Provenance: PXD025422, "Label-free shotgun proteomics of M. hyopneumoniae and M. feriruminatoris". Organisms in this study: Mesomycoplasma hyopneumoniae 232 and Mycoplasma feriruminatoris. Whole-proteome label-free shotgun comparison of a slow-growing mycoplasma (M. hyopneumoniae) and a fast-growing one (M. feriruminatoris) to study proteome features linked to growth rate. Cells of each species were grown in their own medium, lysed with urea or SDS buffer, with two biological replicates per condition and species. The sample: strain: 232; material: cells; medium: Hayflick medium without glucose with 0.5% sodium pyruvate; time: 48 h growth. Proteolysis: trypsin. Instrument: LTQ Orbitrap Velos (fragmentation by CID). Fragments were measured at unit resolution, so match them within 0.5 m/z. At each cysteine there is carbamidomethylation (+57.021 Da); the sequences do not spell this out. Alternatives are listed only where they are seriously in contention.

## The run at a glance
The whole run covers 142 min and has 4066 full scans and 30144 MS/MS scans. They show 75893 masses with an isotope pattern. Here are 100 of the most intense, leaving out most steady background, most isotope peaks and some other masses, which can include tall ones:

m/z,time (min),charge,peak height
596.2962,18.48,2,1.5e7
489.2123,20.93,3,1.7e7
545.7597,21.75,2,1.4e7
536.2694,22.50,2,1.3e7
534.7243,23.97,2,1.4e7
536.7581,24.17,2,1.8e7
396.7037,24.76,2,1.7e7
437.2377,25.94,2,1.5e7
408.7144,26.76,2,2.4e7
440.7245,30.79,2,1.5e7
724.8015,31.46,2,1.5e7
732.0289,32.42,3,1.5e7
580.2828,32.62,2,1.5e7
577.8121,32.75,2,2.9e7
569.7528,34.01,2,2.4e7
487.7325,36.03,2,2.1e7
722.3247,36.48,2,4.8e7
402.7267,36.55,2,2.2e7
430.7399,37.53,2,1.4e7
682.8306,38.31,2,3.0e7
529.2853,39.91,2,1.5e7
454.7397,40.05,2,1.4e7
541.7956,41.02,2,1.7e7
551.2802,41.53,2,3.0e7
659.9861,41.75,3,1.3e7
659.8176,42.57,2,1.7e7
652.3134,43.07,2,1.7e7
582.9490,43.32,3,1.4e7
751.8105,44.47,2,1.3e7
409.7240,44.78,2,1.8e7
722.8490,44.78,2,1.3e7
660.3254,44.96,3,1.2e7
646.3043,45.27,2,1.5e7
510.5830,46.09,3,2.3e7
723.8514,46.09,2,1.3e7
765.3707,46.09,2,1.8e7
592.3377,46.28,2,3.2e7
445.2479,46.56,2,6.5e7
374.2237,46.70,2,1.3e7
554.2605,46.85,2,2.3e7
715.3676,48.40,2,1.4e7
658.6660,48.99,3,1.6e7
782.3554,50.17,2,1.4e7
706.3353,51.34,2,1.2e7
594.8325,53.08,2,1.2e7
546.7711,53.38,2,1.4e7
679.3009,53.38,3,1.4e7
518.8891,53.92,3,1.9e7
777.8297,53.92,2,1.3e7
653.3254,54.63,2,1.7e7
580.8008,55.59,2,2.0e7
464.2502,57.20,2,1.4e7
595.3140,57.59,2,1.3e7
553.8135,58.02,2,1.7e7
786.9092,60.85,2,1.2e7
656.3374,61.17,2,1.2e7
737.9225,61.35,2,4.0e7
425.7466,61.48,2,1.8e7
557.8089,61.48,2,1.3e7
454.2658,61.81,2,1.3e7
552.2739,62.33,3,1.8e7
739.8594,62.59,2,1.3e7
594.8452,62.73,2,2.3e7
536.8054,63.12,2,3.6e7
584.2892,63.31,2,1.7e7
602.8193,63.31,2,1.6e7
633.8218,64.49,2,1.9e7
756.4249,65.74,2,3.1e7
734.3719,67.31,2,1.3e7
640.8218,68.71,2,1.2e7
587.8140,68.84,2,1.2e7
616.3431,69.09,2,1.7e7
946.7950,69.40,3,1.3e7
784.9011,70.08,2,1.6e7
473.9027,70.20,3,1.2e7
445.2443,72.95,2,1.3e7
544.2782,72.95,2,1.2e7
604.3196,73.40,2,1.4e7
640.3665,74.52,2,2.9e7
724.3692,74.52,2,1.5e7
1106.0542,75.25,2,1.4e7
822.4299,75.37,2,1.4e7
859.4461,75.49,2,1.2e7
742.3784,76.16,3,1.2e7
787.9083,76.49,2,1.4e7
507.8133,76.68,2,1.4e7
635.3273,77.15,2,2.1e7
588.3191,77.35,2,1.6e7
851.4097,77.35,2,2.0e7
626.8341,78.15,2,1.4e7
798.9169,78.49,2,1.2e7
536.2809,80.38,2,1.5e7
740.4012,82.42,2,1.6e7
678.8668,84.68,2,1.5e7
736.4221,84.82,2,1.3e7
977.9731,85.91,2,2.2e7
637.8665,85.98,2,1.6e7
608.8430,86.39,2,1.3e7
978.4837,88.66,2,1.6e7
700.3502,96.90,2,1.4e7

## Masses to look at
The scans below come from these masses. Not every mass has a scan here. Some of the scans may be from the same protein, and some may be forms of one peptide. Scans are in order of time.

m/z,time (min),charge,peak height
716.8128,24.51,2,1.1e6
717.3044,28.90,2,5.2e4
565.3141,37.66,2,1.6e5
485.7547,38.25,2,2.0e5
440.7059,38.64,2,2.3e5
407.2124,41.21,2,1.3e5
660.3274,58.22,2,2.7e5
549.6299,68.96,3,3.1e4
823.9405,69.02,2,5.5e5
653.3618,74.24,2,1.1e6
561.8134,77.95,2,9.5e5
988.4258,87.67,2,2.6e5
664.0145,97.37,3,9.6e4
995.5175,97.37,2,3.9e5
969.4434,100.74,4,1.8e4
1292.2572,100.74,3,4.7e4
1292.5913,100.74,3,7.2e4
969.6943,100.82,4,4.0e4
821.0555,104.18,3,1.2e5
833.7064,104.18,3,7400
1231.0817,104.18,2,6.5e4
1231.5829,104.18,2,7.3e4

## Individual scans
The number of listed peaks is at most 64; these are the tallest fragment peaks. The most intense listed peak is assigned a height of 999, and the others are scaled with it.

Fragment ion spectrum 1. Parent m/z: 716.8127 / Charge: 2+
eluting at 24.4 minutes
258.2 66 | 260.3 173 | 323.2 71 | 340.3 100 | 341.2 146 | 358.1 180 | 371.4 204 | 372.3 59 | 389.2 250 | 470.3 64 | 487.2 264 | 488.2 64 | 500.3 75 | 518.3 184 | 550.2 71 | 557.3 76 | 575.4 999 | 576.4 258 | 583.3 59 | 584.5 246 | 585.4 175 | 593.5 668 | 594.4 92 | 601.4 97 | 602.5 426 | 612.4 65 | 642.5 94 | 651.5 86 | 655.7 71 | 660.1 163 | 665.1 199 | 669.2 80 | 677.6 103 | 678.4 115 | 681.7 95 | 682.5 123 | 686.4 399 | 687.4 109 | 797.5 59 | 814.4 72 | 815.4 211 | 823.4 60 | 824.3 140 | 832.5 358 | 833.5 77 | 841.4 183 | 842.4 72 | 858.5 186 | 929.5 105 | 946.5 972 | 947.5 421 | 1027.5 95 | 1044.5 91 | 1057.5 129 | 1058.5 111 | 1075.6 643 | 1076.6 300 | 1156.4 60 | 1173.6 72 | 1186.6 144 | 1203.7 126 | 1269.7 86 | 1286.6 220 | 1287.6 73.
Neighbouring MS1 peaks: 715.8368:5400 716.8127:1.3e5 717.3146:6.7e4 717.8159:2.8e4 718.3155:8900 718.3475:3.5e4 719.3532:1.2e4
Peaks accounted for:
m/z 260.3: y2 +IK
m/z 389.2: y3 +E
m/z 518.3: y4 +E
m/z 575.4: y5 +G
m/z 832.5: y7 +QE
m/z 946.5: y8 +N
m/z 1075.6: y9 +E
m/z 1203.7: y10 +Q
m/z 602.5: y10^2
m/z 660.1: y11^2 +D
m/z 358.1: b3 +NDQ
m/z 487.2: b4 +E
m/z 601.4: b5 +N
m/z 858.5: b7 +QE
m/z 1044.5: b9 +GE
m/z 1173.6: b10 +E
m/z 1286.6: b11 +I
m/z 371.4: y3-H2O
m/z 500.3: y4-H2O
m/z 557.3: y5-H2O
m/z 814.4: y7-H2O
m/z 815.4: y7-NH3
m/z 929.5: y8-NH3
m/z 1057.5: y9-H2O
m/z 1186.6: y10-NH3
m/z 593.5: y10-H2O^2
m/z 340.3: b3-H2O
m/z 341.2: b3-NH3
m/z 470.3: b4-NH3
m/z 583.3: b5-H2O
m/z 841.4: b7-NH3
m/z 1027.5: b9-NH3
m/z 1156.4: b10-NH3
m/z 488.2: b4 iso1
m/z 576.4: y5 iso1
m/z 833.5: y7 iso1
m/z 842.4: b7-NH3 iso1
m/z 947.5: y8 iso1
m/z 1076.6: y9 iso1
m/z 1287.6: b11 iso1
Best match: NDQENQEGEEIK (99%)
Source protein: DNA-directed RNA polymerase subunit beta (rpoB, Q5ZZS1, Mesomycoplasma hyopneumoniae)

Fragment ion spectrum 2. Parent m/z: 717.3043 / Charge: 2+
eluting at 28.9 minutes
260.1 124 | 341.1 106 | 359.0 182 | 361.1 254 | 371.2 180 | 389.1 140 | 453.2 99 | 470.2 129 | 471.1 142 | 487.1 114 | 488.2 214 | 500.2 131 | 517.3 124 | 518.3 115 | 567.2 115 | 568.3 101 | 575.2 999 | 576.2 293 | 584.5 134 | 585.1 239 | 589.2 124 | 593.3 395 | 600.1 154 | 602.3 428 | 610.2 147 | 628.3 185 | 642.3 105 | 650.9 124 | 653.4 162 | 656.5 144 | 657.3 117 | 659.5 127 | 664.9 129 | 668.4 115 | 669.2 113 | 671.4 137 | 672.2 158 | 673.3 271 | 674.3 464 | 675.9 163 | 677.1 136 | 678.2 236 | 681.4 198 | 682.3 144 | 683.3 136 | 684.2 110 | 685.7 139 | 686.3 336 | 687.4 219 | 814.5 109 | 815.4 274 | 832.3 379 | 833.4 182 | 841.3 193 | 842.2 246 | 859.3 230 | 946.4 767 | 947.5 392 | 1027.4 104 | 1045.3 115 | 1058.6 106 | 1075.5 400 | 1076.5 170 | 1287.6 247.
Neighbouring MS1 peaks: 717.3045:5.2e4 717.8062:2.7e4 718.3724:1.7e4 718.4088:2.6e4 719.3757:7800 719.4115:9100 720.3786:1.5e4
Against scan 1, this peptide measures about 0.98 Da heavier. Recurring here: that scan's y2, y3, y5, y7, y8 and y9.
Peaks accounted for:
m/z 260.1: y2 +IK
m/z 389.1: y3 +E
m/z 575.2: y5 +GE
m/z 832.3: y7 +QE
m/z 946.4: y8 +N
m/z 1075.5: y9 +E
m/z 359.0: b3 +N[Deamidated]DQ
m/z 488.2: b4 +E
m/z 602.3: b5 +N
m/z 859.3: b7 +QE
m/z 1045.3: b9 +GE
m/z 1287.6: b11 +EI
m/z 371.2: y3-H2O
m/z 500.2: y4-H2O
m/z 593.3: y10-H2O^2
m/z 341.1: b3-H2O
m/z 470.2: b4-H2O
m/z 471.1: b4-NH3
m/z 585.1: b5-NH3
m/z 841.3: b7-H2O
m/z 842.2: b7-NH3
m/z 1027.4: b9-H2O
m/z 576.2: y5 iso1
m/z 833.4: y7 iso1
m/z 947.5: y8 iso1
m/z 1076.5: y9 iso1
Best match: N[Deamidated]DQENQEGEEIK (85%); NDQEN[Deamidated]QEGEEIK (5%)
The doubt is over which residue is modified.
Source protein: DNA-directed RNA polymerase subunit beta (rpoB, Q5ZZS1, Mesomycoplasma hyopneumoniae)

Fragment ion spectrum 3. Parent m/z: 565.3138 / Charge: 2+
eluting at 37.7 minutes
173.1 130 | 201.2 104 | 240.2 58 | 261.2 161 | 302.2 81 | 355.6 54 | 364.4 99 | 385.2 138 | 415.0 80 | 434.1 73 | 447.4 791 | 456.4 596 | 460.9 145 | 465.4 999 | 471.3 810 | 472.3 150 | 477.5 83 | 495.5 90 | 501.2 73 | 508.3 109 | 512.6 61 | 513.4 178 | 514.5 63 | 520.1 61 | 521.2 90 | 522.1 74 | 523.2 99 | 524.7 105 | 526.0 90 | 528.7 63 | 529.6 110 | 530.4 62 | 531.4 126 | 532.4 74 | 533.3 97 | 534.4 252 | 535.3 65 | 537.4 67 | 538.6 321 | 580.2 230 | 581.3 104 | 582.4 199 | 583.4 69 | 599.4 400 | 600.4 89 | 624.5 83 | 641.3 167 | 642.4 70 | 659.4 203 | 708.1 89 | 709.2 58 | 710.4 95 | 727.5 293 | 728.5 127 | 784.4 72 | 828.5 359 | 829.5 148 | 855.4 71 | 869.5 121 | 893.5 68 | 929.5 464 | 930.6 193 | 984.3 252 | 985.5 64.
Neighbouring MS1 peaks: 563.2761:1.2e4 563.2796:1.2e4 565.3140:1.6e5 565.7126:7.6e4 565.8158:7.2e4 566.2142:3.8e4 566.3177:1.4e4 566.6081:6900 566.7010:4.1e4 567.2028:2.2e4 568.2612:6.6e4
Peaks accounted for:
m/z 261.2: y3 +GGK
m/z 471.3: y5 +PL
m/z 599.4: y6 +Q
m/z 727.5: y7 +Q
m/z 364.4: y7^2
m/z 828.5: y8 +T
m/z 929.5: y9 +T
m/z 465.4: y9^2
m/z 201.2: b2 +SL
m/z 302.2: b3 +T
m/z 531.4: b5 +TQ
m/z 659.4: b6 +Q
m/z 869.5: b8 +PL
m/z 582.4: y6-NH3
m/z 710.4: y7-NH3
m/z 456.4: y9-H2O^2
m/z 385.2: b4-H2O
m/z 641.3: b6-H2O
m/z 173.1: a2
m/z 472.3: y5 iso1
m/z 583.4: y6-NH3 iso1
m/z 600.4: y6 iso1
m/z 728.5: y7 iso1
m/z 829.5: y8 iso1
m/z 930.6: y9 iso1
Best match: SLTTQQPLGGK (99%)
Source protein: DNA-directed RNA polymerase subunit beta (rpoB, Q5ZZS1, Mesomycoplasma hyopneumoniae)

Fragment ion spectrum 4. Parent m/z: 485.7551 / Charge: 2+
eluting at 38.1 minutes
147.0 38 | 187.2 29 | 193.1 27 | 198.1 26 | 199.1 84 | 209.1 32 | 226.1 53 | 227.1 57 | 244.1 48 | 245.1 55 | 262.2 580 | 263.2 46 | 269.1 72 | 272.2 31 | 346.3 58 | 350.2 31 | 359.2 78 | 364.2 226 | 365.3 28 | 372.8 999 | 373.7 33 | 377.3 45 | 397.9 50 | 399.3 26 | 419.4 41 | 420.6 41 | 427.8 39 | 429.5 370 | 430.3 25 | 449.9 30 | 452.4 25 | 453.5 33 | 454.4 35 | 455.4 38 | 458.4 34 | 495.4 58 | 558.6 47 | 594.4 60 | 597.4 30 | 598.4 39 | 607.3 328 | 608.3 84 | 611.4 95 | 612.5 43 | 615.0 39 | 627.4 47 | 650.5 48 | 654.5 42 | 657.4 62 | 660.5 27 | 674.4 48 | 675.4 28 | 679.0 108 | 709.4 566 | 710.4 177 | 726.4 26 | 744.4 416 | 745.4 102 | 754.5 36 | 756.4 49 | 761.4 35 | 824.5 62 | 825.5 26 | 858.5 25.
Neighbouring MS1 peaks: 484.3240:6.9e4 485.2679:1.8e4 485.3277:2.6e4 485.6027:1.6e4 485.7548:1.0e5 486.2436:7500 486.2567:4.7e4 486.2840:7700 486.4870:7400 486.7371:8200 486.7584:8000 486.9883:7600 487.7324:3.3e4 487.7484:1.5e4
Peaks accounted for:
m/z 262.2: y2 +DK
m/z 377.3: y3 +D
m/z 607.3: y5 +MV
m/z 744.4: y6 +H
m/z 372.8: y6^2
m/z 429.5: y7^2 +L
m/z 227.1: b2 +LL
m/z 364.2: b3 +H
m/z 495.4: b4 +M
m/z 594.4: b5 +V
m/z 709.4: b6 +D
m/z 824.5: b7 +D
m/z 244.1: y2-H2O
m/z 245.1: y2-NH3
m/z 359.2: y3-H2O
m/z 726.4: y6-H2O
m/z 209.1: b2-H2O
m/z 346.3: b3-H2O
m/z 199.1: a2
m/z 365.3: b3 iso1
m/z 608.3: y5 iso1
m/z 710.4: b6 iso1
m/z 745.4: y6 iso1
m/z 825.5: b7 iso1
Best match: LLHMVDDK (99%)
Source protein: DNA-directed RNA polymerase subunit beta (rpoB, Q5ZZS1, Mesomycoplasma hyopneumoniae)

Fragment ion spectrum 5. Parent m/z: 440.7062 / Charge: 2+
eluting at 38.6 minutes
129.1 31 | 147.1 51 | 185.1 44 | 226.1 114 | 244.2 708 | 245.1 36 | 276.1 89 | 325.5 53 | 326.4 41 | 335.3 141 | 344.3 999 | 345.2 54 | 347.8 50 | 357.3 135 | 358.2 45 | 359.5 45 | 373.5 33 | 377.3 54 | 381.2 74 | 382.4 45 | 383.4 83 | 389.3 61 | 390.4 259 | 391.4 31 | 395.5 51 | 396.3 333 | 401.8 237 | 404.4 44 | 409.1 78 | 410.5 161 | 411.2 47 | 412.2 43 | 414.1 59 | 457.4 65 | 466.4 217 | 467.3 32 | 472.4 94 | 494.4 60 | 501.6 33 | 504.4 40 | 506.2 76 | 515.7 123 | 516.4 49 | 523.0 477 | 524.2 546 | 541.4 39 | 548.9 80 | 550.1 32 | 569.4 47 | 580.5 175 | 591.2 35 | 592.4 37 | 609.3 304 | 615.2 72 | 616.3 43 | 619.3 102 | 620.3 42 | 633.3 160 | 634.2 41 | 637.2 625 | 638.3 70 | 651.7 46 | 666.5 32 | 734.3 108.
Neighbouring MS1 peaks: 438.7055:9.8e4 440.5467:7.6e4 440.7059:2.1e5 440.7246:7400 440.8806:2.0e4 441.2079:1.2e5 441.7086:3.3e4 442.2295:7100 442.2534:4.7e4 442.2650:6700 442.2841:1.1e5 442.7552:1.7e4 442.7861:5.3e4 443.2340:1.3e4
Peaks accounted for:
m/z 147.1: y1 +K
m/z 524.2: y4 +DFD
m/z 637.2: y5 +I
m/z 244.2: b2 +EN
m/z 357.3: b3 +I
m/z 472.4: b4 +D
m/z 619.3: b5 +F
m/z 734.3: b6 +D
m/z 129.1: y1-H2O
m/z 506.2: y4-H2O
m/z 226.1: b2-H2O
m/z 358.2: b3 iso1
m/z 638.3: y5 iso1
Best match: ENIDFDK (90%); NELTEM[Oxidation]K (5%)
The evidence is split between these peptides.
Source protein: DNA-directed RNA polymerase subunit beta (rpoB, Q5ZZS1, Mesomycoplasma hyopneumoniae)

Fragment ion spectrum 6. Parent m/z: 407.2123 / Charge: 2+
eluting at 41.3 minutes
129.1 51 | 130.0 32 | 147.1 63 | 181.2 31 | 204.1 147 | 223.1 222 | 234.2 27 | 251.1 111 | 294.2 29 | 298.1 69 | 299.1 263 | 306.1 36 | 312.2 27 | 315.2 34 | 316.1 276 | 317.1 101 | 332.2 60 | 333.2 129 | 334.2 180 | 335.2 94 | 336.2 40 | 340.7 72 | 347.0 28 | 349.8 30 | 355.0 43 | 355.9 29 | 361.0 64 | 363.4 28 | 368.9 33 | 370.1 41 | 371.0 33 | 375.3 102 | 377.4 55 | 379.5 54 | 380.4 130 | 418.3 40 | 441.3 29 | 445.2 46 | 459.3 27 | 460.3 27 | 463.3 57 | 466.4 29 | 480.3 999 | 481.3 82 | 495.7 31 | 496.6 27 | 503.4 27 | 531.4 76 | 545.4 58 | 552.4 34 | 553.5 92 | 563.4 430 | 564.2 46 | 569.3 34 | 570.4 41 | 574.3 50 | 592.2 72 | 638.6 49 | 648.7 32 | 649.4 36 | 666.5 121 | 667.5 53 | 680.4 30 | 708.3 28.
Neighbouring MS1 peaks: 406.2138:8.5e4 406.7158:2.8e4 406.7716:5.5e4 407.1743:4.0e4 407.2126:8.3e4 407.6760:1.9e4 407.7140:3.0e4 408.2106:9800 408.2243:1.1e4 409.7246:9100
Peaks accounted for: none made
Best match: unidentified

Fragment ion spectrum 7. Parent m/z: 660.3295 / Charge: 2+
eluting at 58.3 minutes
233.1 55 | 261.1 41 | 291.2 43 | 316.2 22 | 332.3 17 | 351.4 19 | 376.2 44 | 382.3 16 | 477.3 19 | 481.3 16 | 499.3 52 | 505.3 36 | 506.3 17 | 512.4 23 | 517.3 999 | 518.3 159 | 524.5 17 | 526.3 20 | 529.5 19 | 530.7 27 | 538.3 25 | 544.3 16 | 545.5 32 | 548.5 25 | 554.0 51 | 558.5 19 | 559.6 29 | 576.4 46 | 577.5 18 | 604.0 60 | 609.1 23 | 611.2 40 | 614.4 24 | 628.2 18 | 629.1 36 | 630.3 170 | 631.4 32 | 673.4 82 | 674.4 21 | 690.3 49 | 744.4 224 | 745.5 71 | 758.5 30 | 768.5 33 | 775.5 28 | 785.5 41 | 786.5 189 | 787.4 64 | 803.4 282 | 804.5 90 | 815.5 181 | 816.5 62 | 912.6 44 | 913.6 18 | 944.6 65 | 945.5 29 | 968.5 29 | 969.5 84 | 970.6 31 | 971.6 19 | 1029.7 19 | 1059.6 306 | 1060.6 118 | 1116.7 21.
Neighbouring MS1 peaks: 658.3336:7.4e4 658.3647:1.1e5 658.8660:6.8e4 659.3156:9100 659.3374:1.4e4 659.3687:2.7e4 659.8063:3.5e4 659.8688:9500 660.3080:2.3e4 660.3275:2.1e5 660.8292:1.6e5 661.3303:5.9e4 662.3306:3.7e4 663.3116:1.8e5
Peaks accounted for:
m/z 291.2: y3 +SGK
m/z 517.3: y5 +PE
m/z 630.3: y6 +I
m/z 744.4: y7 +N
m/z 815.5: y8 +A
m/z 944.6: y9 +E
m/z 1059.6: y10 +D
m/z 261.1: b2 +LF
m/z 376.2: b3 +D
m/z 505.3: b4 +E
m/z 576.4: b5 +A
m/z 690.3: b6 +N
m/z 803.4: b7 +I
m/z 1116.7: b10 +PES
m/z 499.3: y5-H2O
m/z 673.4: b6-NH3
m/z 785.5: b7-H2O
m/z 786.5: b7-NH3
m/z 233.1: a2
m/z 518.3: y5 iso1
m/z 577.5: b5 iso1
m/z 631.4: y6 iso1
m/z 674.4: b6-NH3 iso1
m/z 745.5: y7 iso1
m/z 787.4: b7-NH3 iso1
m/z 804.5: b7 iso1
m/z 816.5: y8 iso1
m/z 945.5: y9 iso1
m/z 1060.6: y10 iso1
Best match: LFDEANIPESGK (99%)
Source protein: DNA-directed RNA polymerase subunit beta (rpoB, Q5ZZS1, Mesomycoplasma hyopneumoniae)

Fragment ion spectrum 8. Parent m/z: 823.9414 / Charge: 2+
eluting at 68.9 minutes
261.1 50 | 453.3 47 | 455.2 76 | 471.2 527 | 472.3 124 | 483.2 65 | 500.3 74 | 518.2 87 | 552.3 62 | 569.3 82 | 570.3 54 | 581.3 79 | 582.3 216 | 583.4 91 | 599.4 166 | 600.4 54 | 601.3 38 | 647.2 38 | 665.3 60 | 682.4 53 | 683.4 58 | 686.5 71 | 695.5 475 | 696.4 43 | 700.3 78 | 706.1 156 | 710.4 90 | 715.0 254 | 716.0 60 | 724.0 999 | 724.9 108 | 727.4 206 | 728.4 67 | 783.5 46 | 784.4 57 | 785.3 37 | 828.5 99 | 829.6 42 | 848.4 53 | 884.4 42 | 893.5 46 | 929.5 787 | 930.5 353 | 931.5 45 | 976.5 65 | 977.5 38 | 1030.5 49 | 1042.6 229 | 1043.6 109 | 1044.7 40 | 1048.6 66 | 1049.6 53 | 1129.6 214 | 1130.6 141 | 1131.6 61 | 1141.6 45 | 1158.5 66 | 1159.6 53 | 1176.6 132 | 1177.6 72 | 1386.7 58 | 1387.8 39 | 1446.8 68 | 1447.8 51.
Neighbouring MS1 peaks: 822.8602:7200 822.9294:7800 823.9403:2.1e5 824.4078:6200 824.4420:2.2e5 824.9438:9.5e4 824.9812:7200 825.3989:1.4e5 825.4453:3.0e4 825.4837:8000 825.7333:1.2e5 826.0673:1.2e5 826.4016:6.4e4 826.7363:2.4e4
Compared with scan 3, the neutral mass is about 517.26 Da heavier. Recurring here: that scan's y3, y5, y6, y7, y8 and y9. Moved by the same mass, divided by the ion's charge: scan 3's b5 to 1048.6 (b10 here), b6 to 1176.6 (b11 here), b8 to 1386.7 (b13 here), y9^2 to 724.0 (y14^2 here).
Peaks accounted for:
m/z 261.1: y3 +GGK
m/z 471.2: y5 +PL
m/z 599.4: y6 +Q
m/z 727.4: y7 +Q
m/z 828.5: y8 +T
m/z 929.5: y9 +T
m/z 1042.6: y10 +L
m/z 1129.6: y11 +S
m/z 695.5: y13^2 +PY
m/z 1446.8: y14 +G
m/z 724.0: y14^2
m/z 518.2: b5
m/z 1048.6: b10
m/z 1176.6: b11 +Q
m/z 1386.7: b13 +PL
m/z 453.3: y5-H2O
m/z 581.3: y6-H2O
m/z 582.3: y6-NH3
m/z 710.4: y7-NH3
m/z 715.0: y14-H2O^2
m/z 500.3: b5-H2O
m/z 700.3: b7-H2O
m/z 1030.5: b10-H2O
m/z 1158.5: b11-H2O
m/z 472.3: y5 iso1
m/z 583.4: y6-NH3 iso1
m/z 600.4: y6 iso1
m/z 728.4: y7 iso1
m/z 829.6: y8 iso1
m/z 930.5: y9 iso1
m/z 1043.6: y10 iso1
m/z 1049.6: b10 iso1
m/z 1130.6: y11 iso1
m/z 1177.6: b11 iso1
m/z 1387.8: b13 iso1
m/z 1447.8: y14 iso1
Best match: SIGPYSLTTQQPLGGK (99%)
Source protein: DNA-directed RNA polymerase subunit beta (rpoB, Q5ZZS1, Mesomycoplasma hyopneumoniae)

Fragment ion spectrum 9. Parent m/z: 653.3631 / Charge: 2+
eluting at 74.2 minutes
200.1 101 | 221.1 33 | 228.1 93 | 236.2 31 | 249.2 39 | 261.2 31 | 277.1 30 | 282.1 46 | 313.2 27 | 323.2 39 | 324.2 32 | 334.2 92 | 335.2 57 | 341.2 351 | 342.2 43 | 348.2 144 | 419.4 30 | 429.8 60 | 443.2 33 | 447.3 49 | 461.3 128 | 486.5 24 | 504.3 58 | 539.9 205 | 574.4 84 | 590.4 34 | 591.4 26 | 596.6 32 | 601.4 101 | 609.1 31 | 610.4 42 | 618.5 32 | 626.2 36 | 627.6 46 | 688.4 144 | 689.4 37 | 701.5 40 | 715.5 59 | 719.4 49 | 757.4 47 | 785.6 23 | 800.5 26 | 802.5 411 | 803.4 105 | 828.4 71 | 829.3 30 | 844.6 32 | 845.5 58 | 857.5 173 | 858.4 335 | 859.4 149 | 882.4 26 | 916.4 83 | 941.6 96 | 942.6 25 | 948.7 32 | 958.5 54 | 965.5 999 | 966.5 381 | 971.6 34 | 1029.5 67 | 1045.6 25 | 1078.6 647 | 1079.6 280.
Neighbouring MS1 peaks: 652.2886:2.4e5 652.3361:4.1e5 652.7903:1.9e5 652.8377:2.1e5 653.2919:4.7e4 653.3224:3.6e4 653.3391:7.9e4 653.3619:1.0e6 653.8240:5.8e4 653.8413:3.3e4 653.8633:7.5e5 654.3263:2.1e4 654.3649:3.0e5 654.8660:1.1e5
Peaks accounted for:
m/z 261.2: y3 +GGK
m/z 348.2: y4 +S
m/z 461.3: y5 +I
m/z 574.4: y6 +I
m/z 688.4: y7 +N
m/z 802.5: y8 +N
m/z 965.5: y9 +Y
m/z 1078.6: y10 +L
m/z 539.9: y10^2
m/z 228.1: b2 +NL
m/z 341.2: b3 +L
m/z 504.3: b4 +Y
m/z 845.5: b7 +NNI
m/z 958.5: b8 +I
m/z 1045.6: b9 +S
m/z 443.2: y5-H2O
m/z 323.2: b3-H2O
m/z 601.4: b5-NH3
m/z 828.4: b7-NH3
m/z 941.6: b8-NH3
m/z 200.1: a2
m/z 313.2: a3
m/z 590.4: a5
m/z 689.4: y7 iso1
m/z 803.4: y8 iso1
m/z 829.3: b7-NH3 iso1
m/z 942.6: b8-NH3 iso1
m/z 966.5: y9 iso1
m/z 1079.6: y10 iso1
Best match: NLLYNNIISGGK (99%)
Source protein: DNA-directed RNA polymerase subunit beta (rpoB, Q5ZZS1, Mesomycoplasma hyopneumoniae)

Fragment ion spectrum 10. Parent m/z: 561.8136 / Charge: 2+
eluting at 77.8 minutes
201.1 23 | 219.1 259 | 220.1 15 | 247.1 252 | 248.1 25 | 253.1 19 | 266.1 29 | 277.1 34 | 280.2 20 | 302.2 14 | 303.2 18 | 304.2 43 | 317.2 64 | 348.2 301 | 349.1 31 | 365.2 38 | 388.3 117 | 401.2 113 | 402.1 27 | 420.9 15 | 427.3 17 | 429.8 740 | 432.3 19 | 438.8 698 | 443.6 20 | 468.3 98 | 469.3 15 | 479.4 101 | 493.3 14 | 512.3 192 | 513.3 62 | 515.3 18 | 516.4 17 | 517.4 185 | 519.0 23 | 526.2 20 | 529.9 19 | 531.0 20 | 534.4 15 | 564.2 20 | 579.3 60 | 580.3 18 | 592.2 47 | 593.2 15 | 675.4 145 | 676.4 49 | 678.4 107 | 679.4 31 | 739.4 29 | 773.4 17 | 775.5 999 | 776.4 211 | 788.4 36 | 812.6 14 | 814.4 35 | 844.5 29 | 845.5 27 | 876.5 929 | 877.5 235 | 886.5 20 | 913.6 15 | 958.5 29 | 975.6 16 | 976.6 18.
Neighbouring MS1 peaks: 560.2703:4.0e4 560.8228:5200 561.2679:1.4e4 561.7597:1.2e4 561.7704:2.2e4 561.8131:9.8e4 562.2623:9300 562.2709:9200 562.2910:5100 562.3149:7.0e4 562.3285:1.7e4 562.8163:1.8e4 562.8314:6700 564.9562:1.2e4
Peaks accounted for:
m/z 317.2: y3 +GIK
m/z 432.3: y4 +D
m/z 579.3: y5 +F
m/z 678.4: y6 +V
m/z 775.5: y7 +P
m/z 388.3: y7^2
m/z 876.5: y8 +T
m/z 438.8: y8^2
m/z 247.1: b2 +FV
m/z 348.2: b3 +T
m/z 429.8: y8-H2O^2
m/z 479.4: y9-H2O^2
m/z 526.2: b5-H2O
m/z 788.4: b7-H2O
m/z 219.1: a2
m/z 580.3: y5 iso1
m/z 679.4: y6 iso1
m/z 776.4: y7 iso1
m/z 877.5: y8 iso1
Best match: FVTPVFDGIK (99%)
Source protein: DNA-directed RNA polymerase subunit beta (rpoB, Q5ZZS1, Mesomycoplasma hyopneumoniae)

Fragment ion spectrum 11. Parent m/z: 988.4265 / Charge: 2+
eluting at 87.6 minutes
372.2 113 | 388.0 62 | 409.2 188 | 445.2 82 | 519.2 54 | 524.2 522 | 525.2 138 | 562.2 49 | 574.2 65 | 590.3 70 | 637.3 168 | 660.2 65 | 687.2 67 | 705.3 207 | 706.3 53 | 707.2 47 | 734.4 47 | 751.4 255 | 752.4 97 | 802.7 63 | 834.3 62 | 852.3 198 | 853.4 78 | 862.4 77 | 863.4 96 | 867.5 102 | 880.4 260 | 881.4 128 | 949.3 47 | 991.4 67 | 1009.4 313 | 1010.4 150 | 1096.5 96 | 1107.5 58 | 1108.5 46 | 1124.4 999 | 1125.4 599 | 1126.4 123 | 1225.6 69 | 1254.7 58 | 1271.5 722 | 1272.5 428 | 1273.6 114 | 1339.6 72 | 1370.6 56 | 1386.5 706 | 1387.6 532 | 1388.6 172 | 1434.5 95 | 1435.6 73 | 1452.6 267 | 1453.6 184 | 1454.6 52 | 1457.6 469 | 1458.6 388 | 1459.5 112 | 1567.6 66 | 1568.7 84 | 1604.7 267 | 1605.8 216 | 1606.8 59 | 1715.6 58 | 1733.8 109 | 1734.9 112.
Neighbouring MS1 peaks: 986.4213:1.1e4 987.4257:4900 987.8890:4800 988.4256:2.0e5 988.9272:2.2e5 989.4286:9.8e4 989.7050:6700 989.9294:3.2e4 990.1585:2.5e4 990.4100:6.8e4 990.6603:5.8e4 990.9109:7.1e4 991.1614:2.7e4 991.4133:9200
Against scan 5, this peptide measures about 1095.44 Da heavier. Shared peaks include that scan's y4 and y5. Moved by the same mass: scan 5's b2 to 1339.6 (b11 here), b3 to 1452.6 (b12 here), b4 to 1567.6 (b13 here).
Peaks accounted for:
m/z 409.2: y3 +FDK
m/z 524.2: y4 +D
m/z 637.3: y5 +I
m/z 751.4: y6 +N
m/z 880.4: y7 +E
m/z 1009.4: y8 +E
m/z 1124.4: y9 +D
m/z 1271.5: y10 +F
m/z 1386.5: y11 +D
m/z 1457.6: y12 +A
m/z 1604.7: y13 +F
m/z 1733.8: y14 +E
m/z 867.5: y14^2
m/z 372.2: b3 +LEE
m/z 519.2: b4 +F
m/z 590.3: b5 +A
m/z 705.3: b6 +D
m/z 852.3: b7 +F
m/z 1096.5: b9 +DE
m/z 1225.6: b10 +E
m/z 1339.6: b11 +N
m/z 1452.6: b12 +I
m/z 1567.6: b13 +D
m/z 734.4: y6-NH3
m/z 862.4: y7-H2O
m/z 863.4: y7-NH3
m/z 991.4: y8-H2O
m/z 1107.5: y9-NH3
m/z 1715.6: y14-H2O
m/z 687.2: b6-H2O
m/z 834.3: b7-H2O
m/z 949.3: b8-H2O
m/z 1434.5: b12-H2O
m/z 562.2: a5
m/z 525.2: y4 iso1
m/z 706.3: b6 iso1
m/z 752.4: y6 iso1
m/z 853.4: b7 iso1
m/z 881.4: y7 iso1
m/z 1010.4: y8 iso1
m/z 1108.5: y9-NH3 iso1
m/z 1125.4: y9 iso1
m/z 1272.5: y10 iso1
m/z 1387.6: y11 iso1
m/z 1453.6: b12 iso1
m/z 1458.6: y12 iso1
m/z 1605.8: y13 iso1
m/z 1734.9: y14 iso1
Best match: LEEFADFDEENIDFDK (99%)
Source protein: DNA-directed RNA polymerase subunit beta (rpoB, Q5ZZS1, Mesomycoplasma hyopneumoniae)

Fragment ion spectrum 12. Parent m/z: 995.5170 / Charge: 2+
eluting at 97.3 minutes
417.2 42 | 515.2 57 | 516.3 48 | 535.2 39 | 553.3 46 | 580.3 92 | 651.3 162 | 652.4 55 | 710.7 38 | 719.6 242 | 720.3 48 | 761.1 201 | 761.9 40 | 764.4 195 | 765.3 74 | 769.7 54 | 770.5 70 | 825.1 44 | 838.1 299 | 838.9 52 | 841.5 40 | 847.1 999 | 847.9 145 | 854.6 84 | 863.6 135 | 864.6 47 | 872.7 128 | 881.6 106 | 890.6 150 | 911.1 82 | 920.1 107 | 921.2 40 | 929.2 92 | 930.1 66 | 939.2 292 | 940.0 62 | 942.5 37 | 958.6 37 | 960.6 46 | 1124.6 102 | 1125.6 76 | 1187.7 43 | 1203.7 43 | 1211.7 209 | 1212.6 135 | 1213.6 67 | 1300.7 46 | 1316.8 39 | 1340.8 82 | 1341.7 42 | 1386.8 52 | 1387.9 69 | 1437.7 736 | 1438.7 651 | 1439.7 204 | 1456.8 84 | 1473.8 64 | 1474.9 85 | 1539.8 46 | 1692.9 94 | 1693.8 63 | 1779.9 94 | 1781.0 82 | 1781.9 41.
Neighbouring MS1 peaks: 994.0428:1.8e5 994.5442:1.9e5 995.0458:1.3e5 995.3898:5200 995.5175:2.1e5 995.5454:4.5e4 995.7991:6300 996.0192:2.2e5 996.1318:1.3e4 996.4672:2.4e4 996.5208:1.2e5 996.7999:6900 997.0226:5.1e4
Peaks accounted for:
m/z 417.2: y3 +ELR
m/z 580.3: y4 +Y
m/z 651.3: y5 +A
m/z 764.4: y6 +L
m/z 863.6: y7 +V
m/z 1124.6: y9 +FN
m/z 1211.7: y10 +S
m/z 1340.8: y11 +E
m/z 1437.7: y12 +P
m/z 719.6: y12^2
m/z 1692.9: y15 +PGT
m/z 847.1: y15^2
m/z 1779.9: y16 +S
m/z 890.6: y16^2
m/z 939.2: y17^2 +P
m/z 553.3: b6
m/z 960.6: y8-NH3
m/z 761.1: y13-H2O^2
m/z 838.1: y15-H2O^2
m/z 881.6: y16-H2O^2
m/z 535.2: b6-H2O
m/z 652.4: y5 iso1
m/z 765.3: y6 iso1
m/z 864.6: y7 iso1
m/z 1125.6: y9 iso1
m/z 1212.6: y10 iso1
m/z 1341.7: y11 iso1
m/z 1438.7: y12 iso1
m/z 1693.8: y15 iso1
m/z 1781.0: y16 iso1
Best match: IPSPGTPESFNVLAYELR (99%)
Source protein: DNA-directed RNA polymerase subunit beta (rpoB, Q5ZZS1, Mesomycoplasma hyopneumoniae)

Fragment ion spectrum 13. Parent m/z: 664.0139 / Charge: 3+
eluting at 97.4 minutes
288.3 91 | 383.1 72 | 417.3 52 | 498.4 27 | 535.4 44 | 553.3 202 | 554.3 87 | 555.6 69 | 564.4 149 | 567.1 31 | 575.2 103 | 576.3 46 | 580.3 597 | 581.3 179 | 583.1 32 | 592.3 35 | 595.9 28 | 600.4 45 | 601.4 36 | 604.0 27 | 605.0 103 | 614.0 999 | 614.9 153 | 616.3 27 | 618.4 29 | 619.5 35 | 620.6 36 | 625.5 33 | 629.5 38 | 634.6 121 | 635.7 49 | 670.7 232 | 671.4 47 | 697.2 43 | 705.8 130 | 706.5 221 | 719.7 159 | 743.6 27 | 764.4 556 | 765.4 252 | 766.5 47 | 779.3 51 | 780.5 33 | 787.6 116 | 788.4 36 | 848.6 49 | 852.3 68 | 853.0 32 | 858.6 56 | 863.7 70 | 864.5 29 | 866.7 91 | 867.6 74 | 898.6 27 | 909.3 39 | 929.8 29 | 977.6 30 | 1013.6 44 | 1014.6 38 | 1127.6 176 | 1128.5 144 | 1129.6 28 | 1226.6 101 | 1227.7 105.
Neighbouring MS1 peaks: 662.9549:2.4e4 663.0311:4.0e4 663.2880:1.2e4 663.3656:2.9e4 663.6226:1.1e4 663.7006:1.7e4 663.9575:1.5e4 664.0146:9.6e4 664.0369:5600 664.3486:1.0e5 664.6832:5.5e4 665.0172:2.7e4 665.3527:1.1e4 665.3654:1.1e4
Same neutral mass as scan 12, at another charge and at about the same time. Shared peaks include that scan's b6, y3, y4, y6 and y12^2.
Peaks accounted for:
m/z 288.3: y2 +LR
m/z 417.3: y3 +E
m/z 580.3: y4 +Y
m/z 764.4: y6 +LA
m/z 977.6: y8 +NV
m/z 719.7: y12^2
m/z 553.3: b6
m/z 779.3: b8 +PE
m/z 1013.6: b10 +SF
m/z 1127.6: b11 +N
m/z 564.4: b11^2
m/z 1226.6: b12 +V
m/z 614.0: b12^2
m/z 705.8: b14^2 +LA
m/z 787.6: b15^2 +Y
m/z 535.4: b6-H2O
m/z 605.0: b12-H2O^2
m/z 670.7: b13^2 or y11^2
m/z 554.3: b6 iso1
m/z 581.3: y4 iso1
m/z 765.4: y6 iso1
m/z 780.5: b8 iso1
m/z 1128.5: b11 iso1
Best match: IPSPGTPESFNVLAYELR (99%)
Source protein: DNA-directed RNA polymerase subunit beta (rpoB, Q5ZZS1, Mesomycoplasma hyopneumoniae)

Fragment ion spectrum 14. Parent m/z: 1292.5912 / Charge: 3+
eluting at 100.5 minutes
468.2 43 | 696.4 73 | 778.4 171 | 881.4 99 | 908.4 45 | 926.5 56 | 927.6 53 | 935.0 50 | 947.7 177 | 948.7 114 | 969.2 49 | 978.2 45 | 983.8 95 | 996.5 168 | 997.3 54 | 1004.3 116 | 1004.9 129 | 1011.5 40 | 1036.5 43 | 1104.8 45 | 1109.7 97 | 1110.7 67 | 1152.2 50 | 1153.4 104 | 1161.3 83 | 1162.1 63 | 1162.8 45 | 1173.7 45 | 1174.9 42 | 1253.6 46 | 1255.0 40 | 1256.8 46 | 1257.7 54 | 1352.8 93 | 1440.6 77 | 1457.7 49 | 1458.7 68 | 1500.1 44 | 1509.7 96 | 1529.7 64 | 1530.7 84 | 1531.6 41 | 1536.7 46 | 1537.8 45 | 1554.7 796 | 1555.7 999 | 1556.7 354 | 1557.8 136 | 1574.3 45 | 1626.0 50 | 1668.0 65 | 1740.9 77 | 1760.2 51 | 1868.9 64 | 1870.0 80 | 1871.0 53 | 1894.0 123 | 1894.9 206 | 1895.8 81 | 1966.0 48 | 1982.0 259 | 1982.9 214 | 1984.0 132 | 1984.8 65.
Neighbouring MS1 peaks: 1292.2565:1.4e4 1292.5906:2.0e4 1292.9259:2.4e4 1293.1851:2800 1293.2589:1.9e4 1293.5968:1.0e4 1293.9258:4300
Peaks accounted for:
m/z 881.4: y7
m/z 996.5: y8 +D
m/z 1109.7: y9 +I
m/z 1458.7: y12 +SN[Deamidated]F
m/z 1555.7: y13 +P
m/z 778.4: y13^2
m/z 1894.9: y16 +PEI
m/z 1004.9: y17^2 +L
m/z 1509.7: y26^2
m/z 1574.3: y27^2 +E
m/z 1529.7: b13
m/z 1868.9: b16 +PLE
m/z 935.0: b16^2
m/z 1982.0: b17 +L
m/z 1104.8: b19^2 +PE
m/z 1161.3: b20^2 +I
m/z 1152.2: b20-H2O^2
m/z 997.3: y8 iso1
m/z 1110.7: y9 iso1
m/z 1556.7: y13 iso1
m/z 1870.0: b16 iso1
m/z 1895.8: y16 iso1
m/z 1982.9: b17 iso1
Best match: NDQENQEGEEIKDPLELPEIPSN[Deamidated]FIDEYNQDGR (50%); NDQENQEGEEIKDPLELPEIPSNFIDEYNQDGR isolated at M+1 (10%); NDQEN[Deamidated]QEGEEIKDPLELPEIPSNFIDEYNQDGR (5%)
Source protein: DNA-directed RNA polymerase subunit beta (rpoB, Q5ZZS1, Mesomycoplasma hyopneumoniae), if the peptide is right

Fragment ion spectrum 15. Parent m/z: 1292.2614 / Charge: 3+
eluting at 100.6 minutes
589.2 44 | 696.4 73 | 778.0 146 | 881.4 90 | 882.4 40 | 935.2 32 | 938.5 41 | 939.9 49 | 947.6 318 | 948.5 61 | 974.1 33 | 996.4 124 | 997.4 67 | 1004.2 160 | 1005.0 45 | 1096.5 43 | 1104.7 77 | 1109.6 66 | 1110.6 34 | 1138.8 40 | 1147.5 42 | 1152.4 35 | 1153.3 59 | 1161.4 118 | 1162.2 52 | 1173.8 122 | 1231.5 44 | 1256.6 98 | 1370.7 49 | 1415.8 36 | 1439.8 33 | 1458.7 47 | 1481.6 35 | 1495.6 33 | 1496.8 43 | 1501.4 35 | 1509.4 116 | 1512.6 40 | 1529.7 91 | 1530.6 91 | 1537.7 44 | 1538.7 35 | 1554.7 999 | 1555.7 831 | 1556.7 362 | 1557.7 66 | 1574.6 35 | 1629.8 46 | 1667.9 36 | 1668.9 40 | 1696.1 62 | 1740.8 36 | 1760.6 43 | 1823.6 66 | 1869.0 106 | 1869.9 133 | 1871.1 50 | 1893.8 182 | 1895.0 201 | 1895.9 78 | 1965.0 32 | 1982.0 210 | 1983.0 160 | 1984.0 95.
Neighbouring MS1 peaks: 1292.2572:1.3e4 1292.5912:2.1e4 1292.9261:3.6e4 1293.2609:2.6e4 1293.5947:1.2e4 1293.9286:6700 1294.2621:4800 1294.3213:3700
Peaks accounted for:
m/z 589.2: y5
m/z 881.4: y7 +EY
m/z 996.4: y8 +D
m/z 1109.6: y9 +I
m/z 1256.6: y10 +F
m/z 1370.7: y11 +N
m/z 1554.7: y13 +PS
m/z 778.0: y13^2
m/z 1667.9: y14 +I
m/z 1893.8: y16 +PE
m/z 947.6: y16^2
m/z 1004.2: y17^2 +L
m/z 1173.8: y20^2 +PLE
m/z 1509.4: y26^2
m/z 1823.6: y31^2
m/z 1529.7: b13
m/z 1869.0: b16 +PLE
m/z 1982.0: b17 +L
m/z 1104.7: b19^2 +PE
m/z 1161.4: b20^2 +I
m/z 1537.7: y13-NH3
m/z 1512.6: b13-NH3
m/z 882.4: y7 iso1
m/z 997.4: y8 iso1
m/z 1110.6: y9 iso1
m/z 1530.6: b13 iso1
m/z 1538.7: y13-NH3 iso1
m/z 1555.7: y13 iso1
m/z 1668.9: y14 iso1
m/z 1869.9: b16 iso1
m/z 1895.0: y16 iso1
m/z 1983.0: b17 iso1
Best match: NDQENQEGEEIKDPLELPEIPSNFIDEYNQDGR (99%)
Source protein: DNA-directed RNA polymerase subunit beta (rpoB, Q5ZZS1, Mesomycoplasma hyopneumoniae)

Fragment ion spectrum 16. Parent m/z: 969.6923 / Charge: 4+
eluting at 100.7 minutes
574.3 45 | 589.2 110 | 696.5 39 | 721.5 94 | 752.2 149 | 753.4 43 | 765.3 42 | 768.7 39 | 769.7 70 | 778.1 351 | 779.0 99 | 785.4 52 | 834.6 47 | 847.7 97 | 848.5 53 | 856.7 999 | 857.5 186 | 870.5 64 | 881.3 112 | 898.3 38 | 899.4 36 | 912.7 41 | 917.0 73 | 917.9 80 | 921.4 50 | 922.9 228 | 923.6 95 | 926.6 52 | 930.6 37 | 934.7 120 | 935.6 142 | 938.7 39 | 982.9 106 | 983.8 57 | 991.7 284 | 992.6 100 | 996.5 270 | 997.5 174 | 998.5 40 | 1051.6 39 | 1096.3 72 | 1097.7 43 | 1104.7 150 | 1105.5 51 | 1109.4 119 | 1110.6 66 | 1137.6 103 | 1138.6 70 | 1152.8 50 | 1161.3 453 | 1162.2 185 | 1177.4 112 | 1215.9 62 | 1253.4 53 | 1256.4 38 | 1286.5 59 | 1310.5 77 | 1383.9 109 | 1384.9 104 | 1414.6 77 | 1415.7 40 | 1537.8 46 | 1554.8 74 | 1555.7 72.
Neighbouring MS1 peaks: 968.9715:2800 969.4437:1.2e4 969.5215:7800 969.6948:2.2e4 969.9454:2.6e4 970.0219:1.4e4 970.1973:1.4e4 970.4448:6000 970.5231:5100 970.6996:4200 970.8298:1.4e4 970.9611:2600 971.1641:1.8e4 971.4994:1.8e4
Peaks accounted for:
m/z 589.2: y5
m/z 752.2: y6 +Y
m/z 881.3: y7 +E
m/z 996.5: y8 +D
m/z 1109.4: y9 +I
m/z 1256.4: y10 +F
m/z 1554.8: y13 +PSN
m/z 778.1: y13^2
m/z 834.6: y14^2 +I
m/z 1286.5: b11
m/z 1414.6: b12 +K
m/z 765.3: b13^2 +D
m/z 870.5: b15^2 +PL
m/z 934.7: b16^2 +E
m/z 991.7: b17^2 +L
m/z 1104.7: b19^2 +PE
m/z 1161.3: b20^2 +I
m/z 1383.9: b24^2
m/z 898.3: b8-NH3
m/z 982.9: b17-NH3^2 or b17-H2O^2
m/z 997.5: y8 iso1
m/z 1110.6: y9 iso1
m/z 1415.7: b12 iso1
m/z 1555.7: y13 iso1
Best match: NDQENQEGEEIKDPLELPEIPSNFIDEYNQDGR isolated at M+1 (45%); NDQENQEGEEIKDPLELPEIPSN[Deamidated]FIDEYNQDGR (35%)
Deamidation and a 13C precursor both add about 1 Da.
Source protein: DNA-directed RNA polymerase subunit beta (rpoB, Q5ZZS1, Mesomycoplasma hyopneumoniae), if the peptide is right

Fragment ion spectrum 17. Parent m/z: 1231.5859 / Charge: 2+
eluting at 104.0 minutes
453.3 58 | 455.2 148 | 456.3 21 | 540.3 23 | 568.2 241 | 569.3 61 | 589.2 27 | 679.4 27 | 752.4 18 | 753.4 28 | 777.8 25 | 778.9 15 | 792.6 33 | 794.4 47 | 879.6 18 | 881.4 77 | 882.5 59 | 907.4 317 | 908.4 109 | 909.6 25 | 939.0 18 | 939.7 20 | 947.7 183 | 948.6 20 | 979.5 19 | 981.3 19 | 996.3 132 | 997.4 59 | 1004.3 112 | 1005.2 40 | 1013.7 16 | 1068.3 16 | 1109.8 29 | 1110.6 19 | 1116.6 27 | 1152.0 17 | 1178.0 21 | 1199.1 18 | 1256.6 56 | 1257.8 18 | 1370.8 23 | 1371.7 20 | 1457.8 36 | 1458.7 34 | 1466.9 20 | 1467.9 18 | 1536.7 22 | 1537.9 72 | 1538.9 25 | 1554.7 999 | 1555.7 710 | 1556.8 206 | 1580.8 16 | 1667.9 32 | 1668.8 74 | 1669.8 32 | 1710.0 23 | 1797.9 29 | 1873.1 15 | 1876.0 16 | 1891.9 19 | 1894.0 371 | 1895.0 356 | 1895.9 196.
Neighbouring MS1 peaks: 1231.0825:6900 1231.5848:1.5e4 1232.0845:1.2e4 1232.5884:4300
Peaks accounted for:
m/z 589.2: y5
m/z 752.4: y6 +Y
m/z 881.4: y7 +E
m/z 996.3: y8 +D
m/z 1256.6: y10 +FI
m/z 1370.8: y11 +N
m/z 1457.8: y12 +S
m/z 1554.7: y13 +P
m/z 777.8: y13^2
m/z 1667.9: y14 +I
m/z 1894.0: y16 +PE
m/z 947.7: y16^2
m/z 455.2: b4
m/z 568.2: b5 +L
m/z 794.4: b7 +PE
m/z 907.4: b8 +I
m/z 1580.8: b14
m/z 1710.0: b15 +E
m/z 1536.7: y13-H2O
m/z 540.3: a5
m/z 1004.3: b9 or y17^2
m/z 456.3: b4 iso1
m/z 569.3: b5 iso1
m/z 908.4: b8 iso1
m/z 997.4: y8 iso1
m/z 1371.7: y11 iso1
m/z 1458.7: y12 iso1
m/z 1555.7: y13 iso1
m/z 1895.0: y16 iso1
Best match: DPLELPEIPSNFIDEYNQDGR isolated at M+1 (99%)
Source protein: DNA-directed RNA polymerase subunit beta (rpoB, Q5ZZS1, Mesomycoplasma hyopneumoniae)

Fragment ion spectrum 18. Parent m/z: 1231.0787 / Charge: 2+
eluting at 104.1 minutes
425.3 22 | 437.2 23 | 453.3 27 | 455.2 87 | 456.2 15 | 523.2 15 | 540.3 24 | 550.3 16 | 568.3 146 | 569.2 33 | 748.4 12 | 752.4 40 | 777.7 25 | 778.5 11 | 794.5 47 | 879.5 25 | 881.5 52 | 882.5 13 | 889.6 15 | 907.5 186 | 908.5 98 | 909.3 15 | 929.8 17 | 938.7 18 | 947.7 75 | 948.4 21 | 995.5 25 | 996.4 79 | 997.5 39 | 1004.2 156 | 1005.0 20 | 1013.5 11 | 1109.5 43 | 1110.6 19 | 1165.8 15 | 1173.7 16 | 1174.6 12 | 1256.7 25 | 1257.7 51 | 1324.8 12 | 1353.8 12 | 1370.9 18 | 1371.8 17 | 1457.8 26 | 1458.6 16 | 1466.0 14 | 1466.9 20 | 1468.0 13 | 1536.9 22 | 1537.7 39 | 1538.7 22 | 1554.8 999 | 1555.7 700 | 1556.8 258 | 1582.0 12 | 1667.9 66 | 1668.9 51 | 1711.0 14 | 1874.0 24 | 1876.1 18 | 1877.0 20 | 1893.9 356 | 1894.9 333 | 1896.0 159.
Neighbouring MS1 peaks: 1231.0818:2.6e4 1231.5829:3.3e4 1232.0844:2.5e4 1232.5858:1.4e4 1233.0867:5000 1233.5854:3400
Compared with scan 15, this peptide measures about 1413.62 Da lighter. Recurring here: that scan's y8, y9, y10, y13, y14, y16, y16^2 and y17^2. Moved by the same mass: scan 15's b16 to 455.2 (b4 here), b17 to 568.3 (b5 here).
Peaks accounted for:
m/z 752.4: y6
m/z 881.5: y7 +E
m/z 996.4: y8 +D
m/z 1109.5: y9 +I
m/z 1256.7: y10 +F
m/z 1457.8: y12 +SN
m/z 1554.8: y13 +P
m/z 1667.9: y14 +I
m/z 1893.9: y16 +PE
m/z 947.7: y16^2
m/z 1004.2: y17^2 +L
m/z 455.2: b4
m/z 568.3: b5 +L
m/z 794.5: b7 +PE
m/z 907.5: b8 +I
m/z 1536.9: y13-H2O
m/z 1537.7: y13-NH3
m/z 437.2: b4-H2O
m/z 540.3: a5
m/z 879.5: a8
m/z 456.2: b4 iso1
m/z 569.2: b5 iso1
m/z 882.5: y7 iso1
m/z 908.5: b8 iso1
m/z 997.5: y8 iso1
m/z 1110.6: y9 iso1
m/z 1458.6: y12 iso1
m/z 1538.7: y13-NH3 iso1
m/z 1555.7: y13 iso1
m/z 1668.9: y14 iso1
m/z 1894.9: y16 iso1
Best match: DPLELPEIPSNFIDEYNQDGR (99%)
Source protein: DNA-directed RNA polymerase subunit beta (rpoB, Q5ZZS1, Mesomycoplasma hyopneumoniae)

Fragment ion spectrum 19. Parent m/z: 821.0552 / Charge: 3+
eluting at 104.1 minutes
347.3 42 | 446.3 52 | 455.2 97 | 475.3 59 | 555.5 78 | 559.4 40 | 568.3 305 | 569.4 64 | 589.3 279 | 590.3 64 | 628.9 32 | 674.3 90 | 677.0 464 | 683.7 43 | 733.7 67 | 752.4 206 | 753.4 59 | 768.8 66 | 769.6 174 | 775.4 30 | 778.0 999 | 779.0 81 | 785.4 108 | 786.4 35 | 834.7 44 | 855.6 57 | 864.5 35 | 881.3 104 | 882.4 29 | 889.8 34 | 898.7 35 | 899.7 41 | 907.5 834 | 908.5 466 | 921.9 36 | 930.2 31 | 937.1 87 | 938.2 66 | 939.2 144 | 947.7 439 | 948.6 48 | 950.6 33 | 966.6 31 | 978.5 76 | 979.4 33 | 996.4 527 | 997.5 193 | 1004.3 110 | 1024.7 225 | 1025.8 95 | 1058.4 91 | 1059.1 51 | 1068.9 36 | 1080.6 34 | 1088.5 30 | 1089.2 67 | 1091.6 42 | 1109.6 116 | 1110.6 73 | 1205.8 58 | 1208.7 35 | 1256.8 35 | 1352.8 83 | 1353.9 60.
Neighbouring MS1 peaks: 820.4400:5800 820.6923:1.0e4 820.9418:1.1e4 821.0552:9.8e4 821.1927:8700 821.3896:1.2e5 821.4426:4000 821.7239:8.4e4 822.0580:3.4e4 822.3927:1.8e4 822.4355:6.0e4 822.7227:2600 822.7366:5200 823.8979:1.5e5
The same neutral mass as scan 18, in a different charge state and at about the same time. Recurring here: scan 18's b5, b8, y6, y7, y8, y9, y16^2 and y17^2.
Peaks accounted for:
m/z 347.3: y3 +DGR
m/z 475.3: y4 +Q
m/z 589.3: y5 +N
m/z 752.4: y6 +Y
m/z 881.3: y7 +E
m/z 996.4: y8 +D
m/z 1109.6: y9 +I
m/z 555.5: y9^2
m/z 628.9: y10^2 +F
m/z 778.0: y13^2 +PSN
m/z 947.7: y16^2 +PEI
m/z 1004.3: y17^2 +L
m/z 455.2: b4
m/z 568.3: b5 +L
m/z 907.5: b8 +PEI
m/z 1091.6: b10 +PS
m/z 1205.8: b11 +N
m/z 1352.8: b12 +F
m/z 677.0: b12^2
m/z 855.6: b15^2 +IDE
m/z 937.1: b16^2 +Y
m/z 1058.4: b18^2 +NQ
m/z 864.5: y7-NH3
m/z 569.4: b5 iso1
m/z 590.3: y5 iso1
m/z 753.4: y6 iso1
m/z 882.4: y7 iso1
m/z 908.5: b8 iso1
m/z 997.5: y8 iso1
m/z 1110.6: y9 iso1
m/z 1353.9: b12 iso1
Best match: DPLELPEIPSNFIDEYNQDGR (99%)
Source protein: DNA-directed RNA polymerase subunit beta (rpoB, Q5ZZS1, Mesomycoplasma hyopneumoniae)

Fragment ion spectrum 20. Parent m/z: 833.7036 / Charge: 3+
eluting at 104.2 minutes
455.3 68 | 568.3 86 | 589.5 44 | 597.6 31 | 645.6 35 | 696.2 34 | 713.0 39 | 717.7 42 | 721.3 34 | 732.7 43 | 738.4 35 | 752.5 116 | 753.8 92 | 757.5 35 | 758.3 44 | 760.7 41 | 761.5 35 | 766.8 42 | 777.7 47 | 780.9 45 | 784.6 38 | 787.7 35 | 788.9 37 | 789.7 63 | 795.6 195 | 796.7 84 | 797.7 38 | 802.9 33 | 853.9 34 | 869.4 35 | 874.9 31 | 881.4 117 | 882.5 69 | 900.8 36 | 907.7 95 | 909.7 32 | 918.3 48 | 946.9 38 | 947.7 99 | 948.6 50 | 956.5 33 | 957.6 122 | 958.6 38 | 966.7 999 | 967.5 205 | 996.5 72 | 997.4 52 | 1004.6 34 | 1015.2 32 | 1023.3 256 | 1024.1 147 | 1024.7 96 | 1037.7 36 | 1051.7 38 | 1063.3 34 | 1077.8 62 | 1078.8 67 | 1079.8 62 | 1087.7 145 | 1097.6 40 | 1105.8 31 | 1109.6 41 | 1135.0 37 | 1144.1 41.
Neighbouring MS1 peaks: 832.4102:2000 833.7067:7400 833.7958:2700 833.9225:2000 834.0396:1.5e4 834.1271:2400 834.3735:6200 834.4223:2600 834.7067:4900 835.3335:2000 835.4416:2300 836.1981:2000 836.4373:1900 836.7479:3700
Peaks accounted for: none made
Best match: none found

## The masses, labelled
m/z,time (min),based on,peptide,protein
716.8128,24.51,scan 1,NDQENQEGEEIK,rpoB
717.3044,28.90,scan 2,N[Deamidated]DQENQEGEEIK (site uncertain),rpoB
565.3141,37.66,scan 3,SLTTQQPLGGK,rpoB
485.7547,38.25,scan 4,LLHMVDDK,rpoB
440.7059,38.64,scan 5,ENIDFDK,rpoB
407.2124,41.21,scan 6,unknown,-
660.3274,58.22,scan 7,LFDEANIPESGK,rpoB
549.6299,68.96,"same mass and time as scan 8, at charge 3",SIGPYSLTTQQPLGGK,rpoB
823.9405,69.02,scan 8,SIGPYSLTTQQPLGGK,rpoB
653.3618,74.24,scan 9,NLLYNNIISGGK,rpoB
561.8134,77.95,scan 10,FVTPVFDGIK,rpoB
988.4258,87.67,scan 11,LEEFADFDEENIDFDK,rpoB
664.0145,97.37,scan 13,IPSPGTPESFNVLAYELR,rpoB
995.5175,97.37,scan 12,IPSPGTPESFNVLAYELR,rpoB
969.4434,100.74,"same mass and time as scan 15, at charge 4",NDQENQEGEEIKDPLELPEIPSNFIDEYNQDGR,rpoB
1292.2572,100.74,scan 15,NDQENQEGEEIKDPLELPEIPSNFIDEYNQDGR,rpoB
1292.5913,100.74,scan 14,NDQENQEGEEIKDPLELPEIPSN[Deamidated]FIDEYNQDGR (uncertain),"rpoB, if the peptide is right"
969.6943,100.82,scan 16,NDQENQEGEEIKDPLELPEIPSNFIDEYNQDGR isolated at M+1 (only a guess),"rpoB, if the peptide is right"
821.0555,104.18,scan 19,DPLELPEIPSNFIDEYNQDGR,rpoB
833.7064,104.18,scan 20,unknown,-
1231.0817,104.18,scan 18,DPLELPEIPSNFIDEYNQDGR,rpoB
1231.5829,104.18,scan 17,DPLELPEIPSNFIDEYNQDGR isolated at M+1,rpoB

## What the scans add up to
- Scans 1, 2, 3, 4, 5, 7, 8, 9, 10, 11, 12, 13, 15, 17, 18 and 19: 12 peptides of DNA-directed RNA polymerase subunit beta (rpoB, Q5ZZS1, Mesomycoplasma hyopneumoniae). These scans cover residues 1004-1013, 1020-1031, 1057-1064, 1069-1084, 1124-1153, 1164-1196 and 1202-1217 of its 1220 residues. Scans 14 and 16 may belong here too.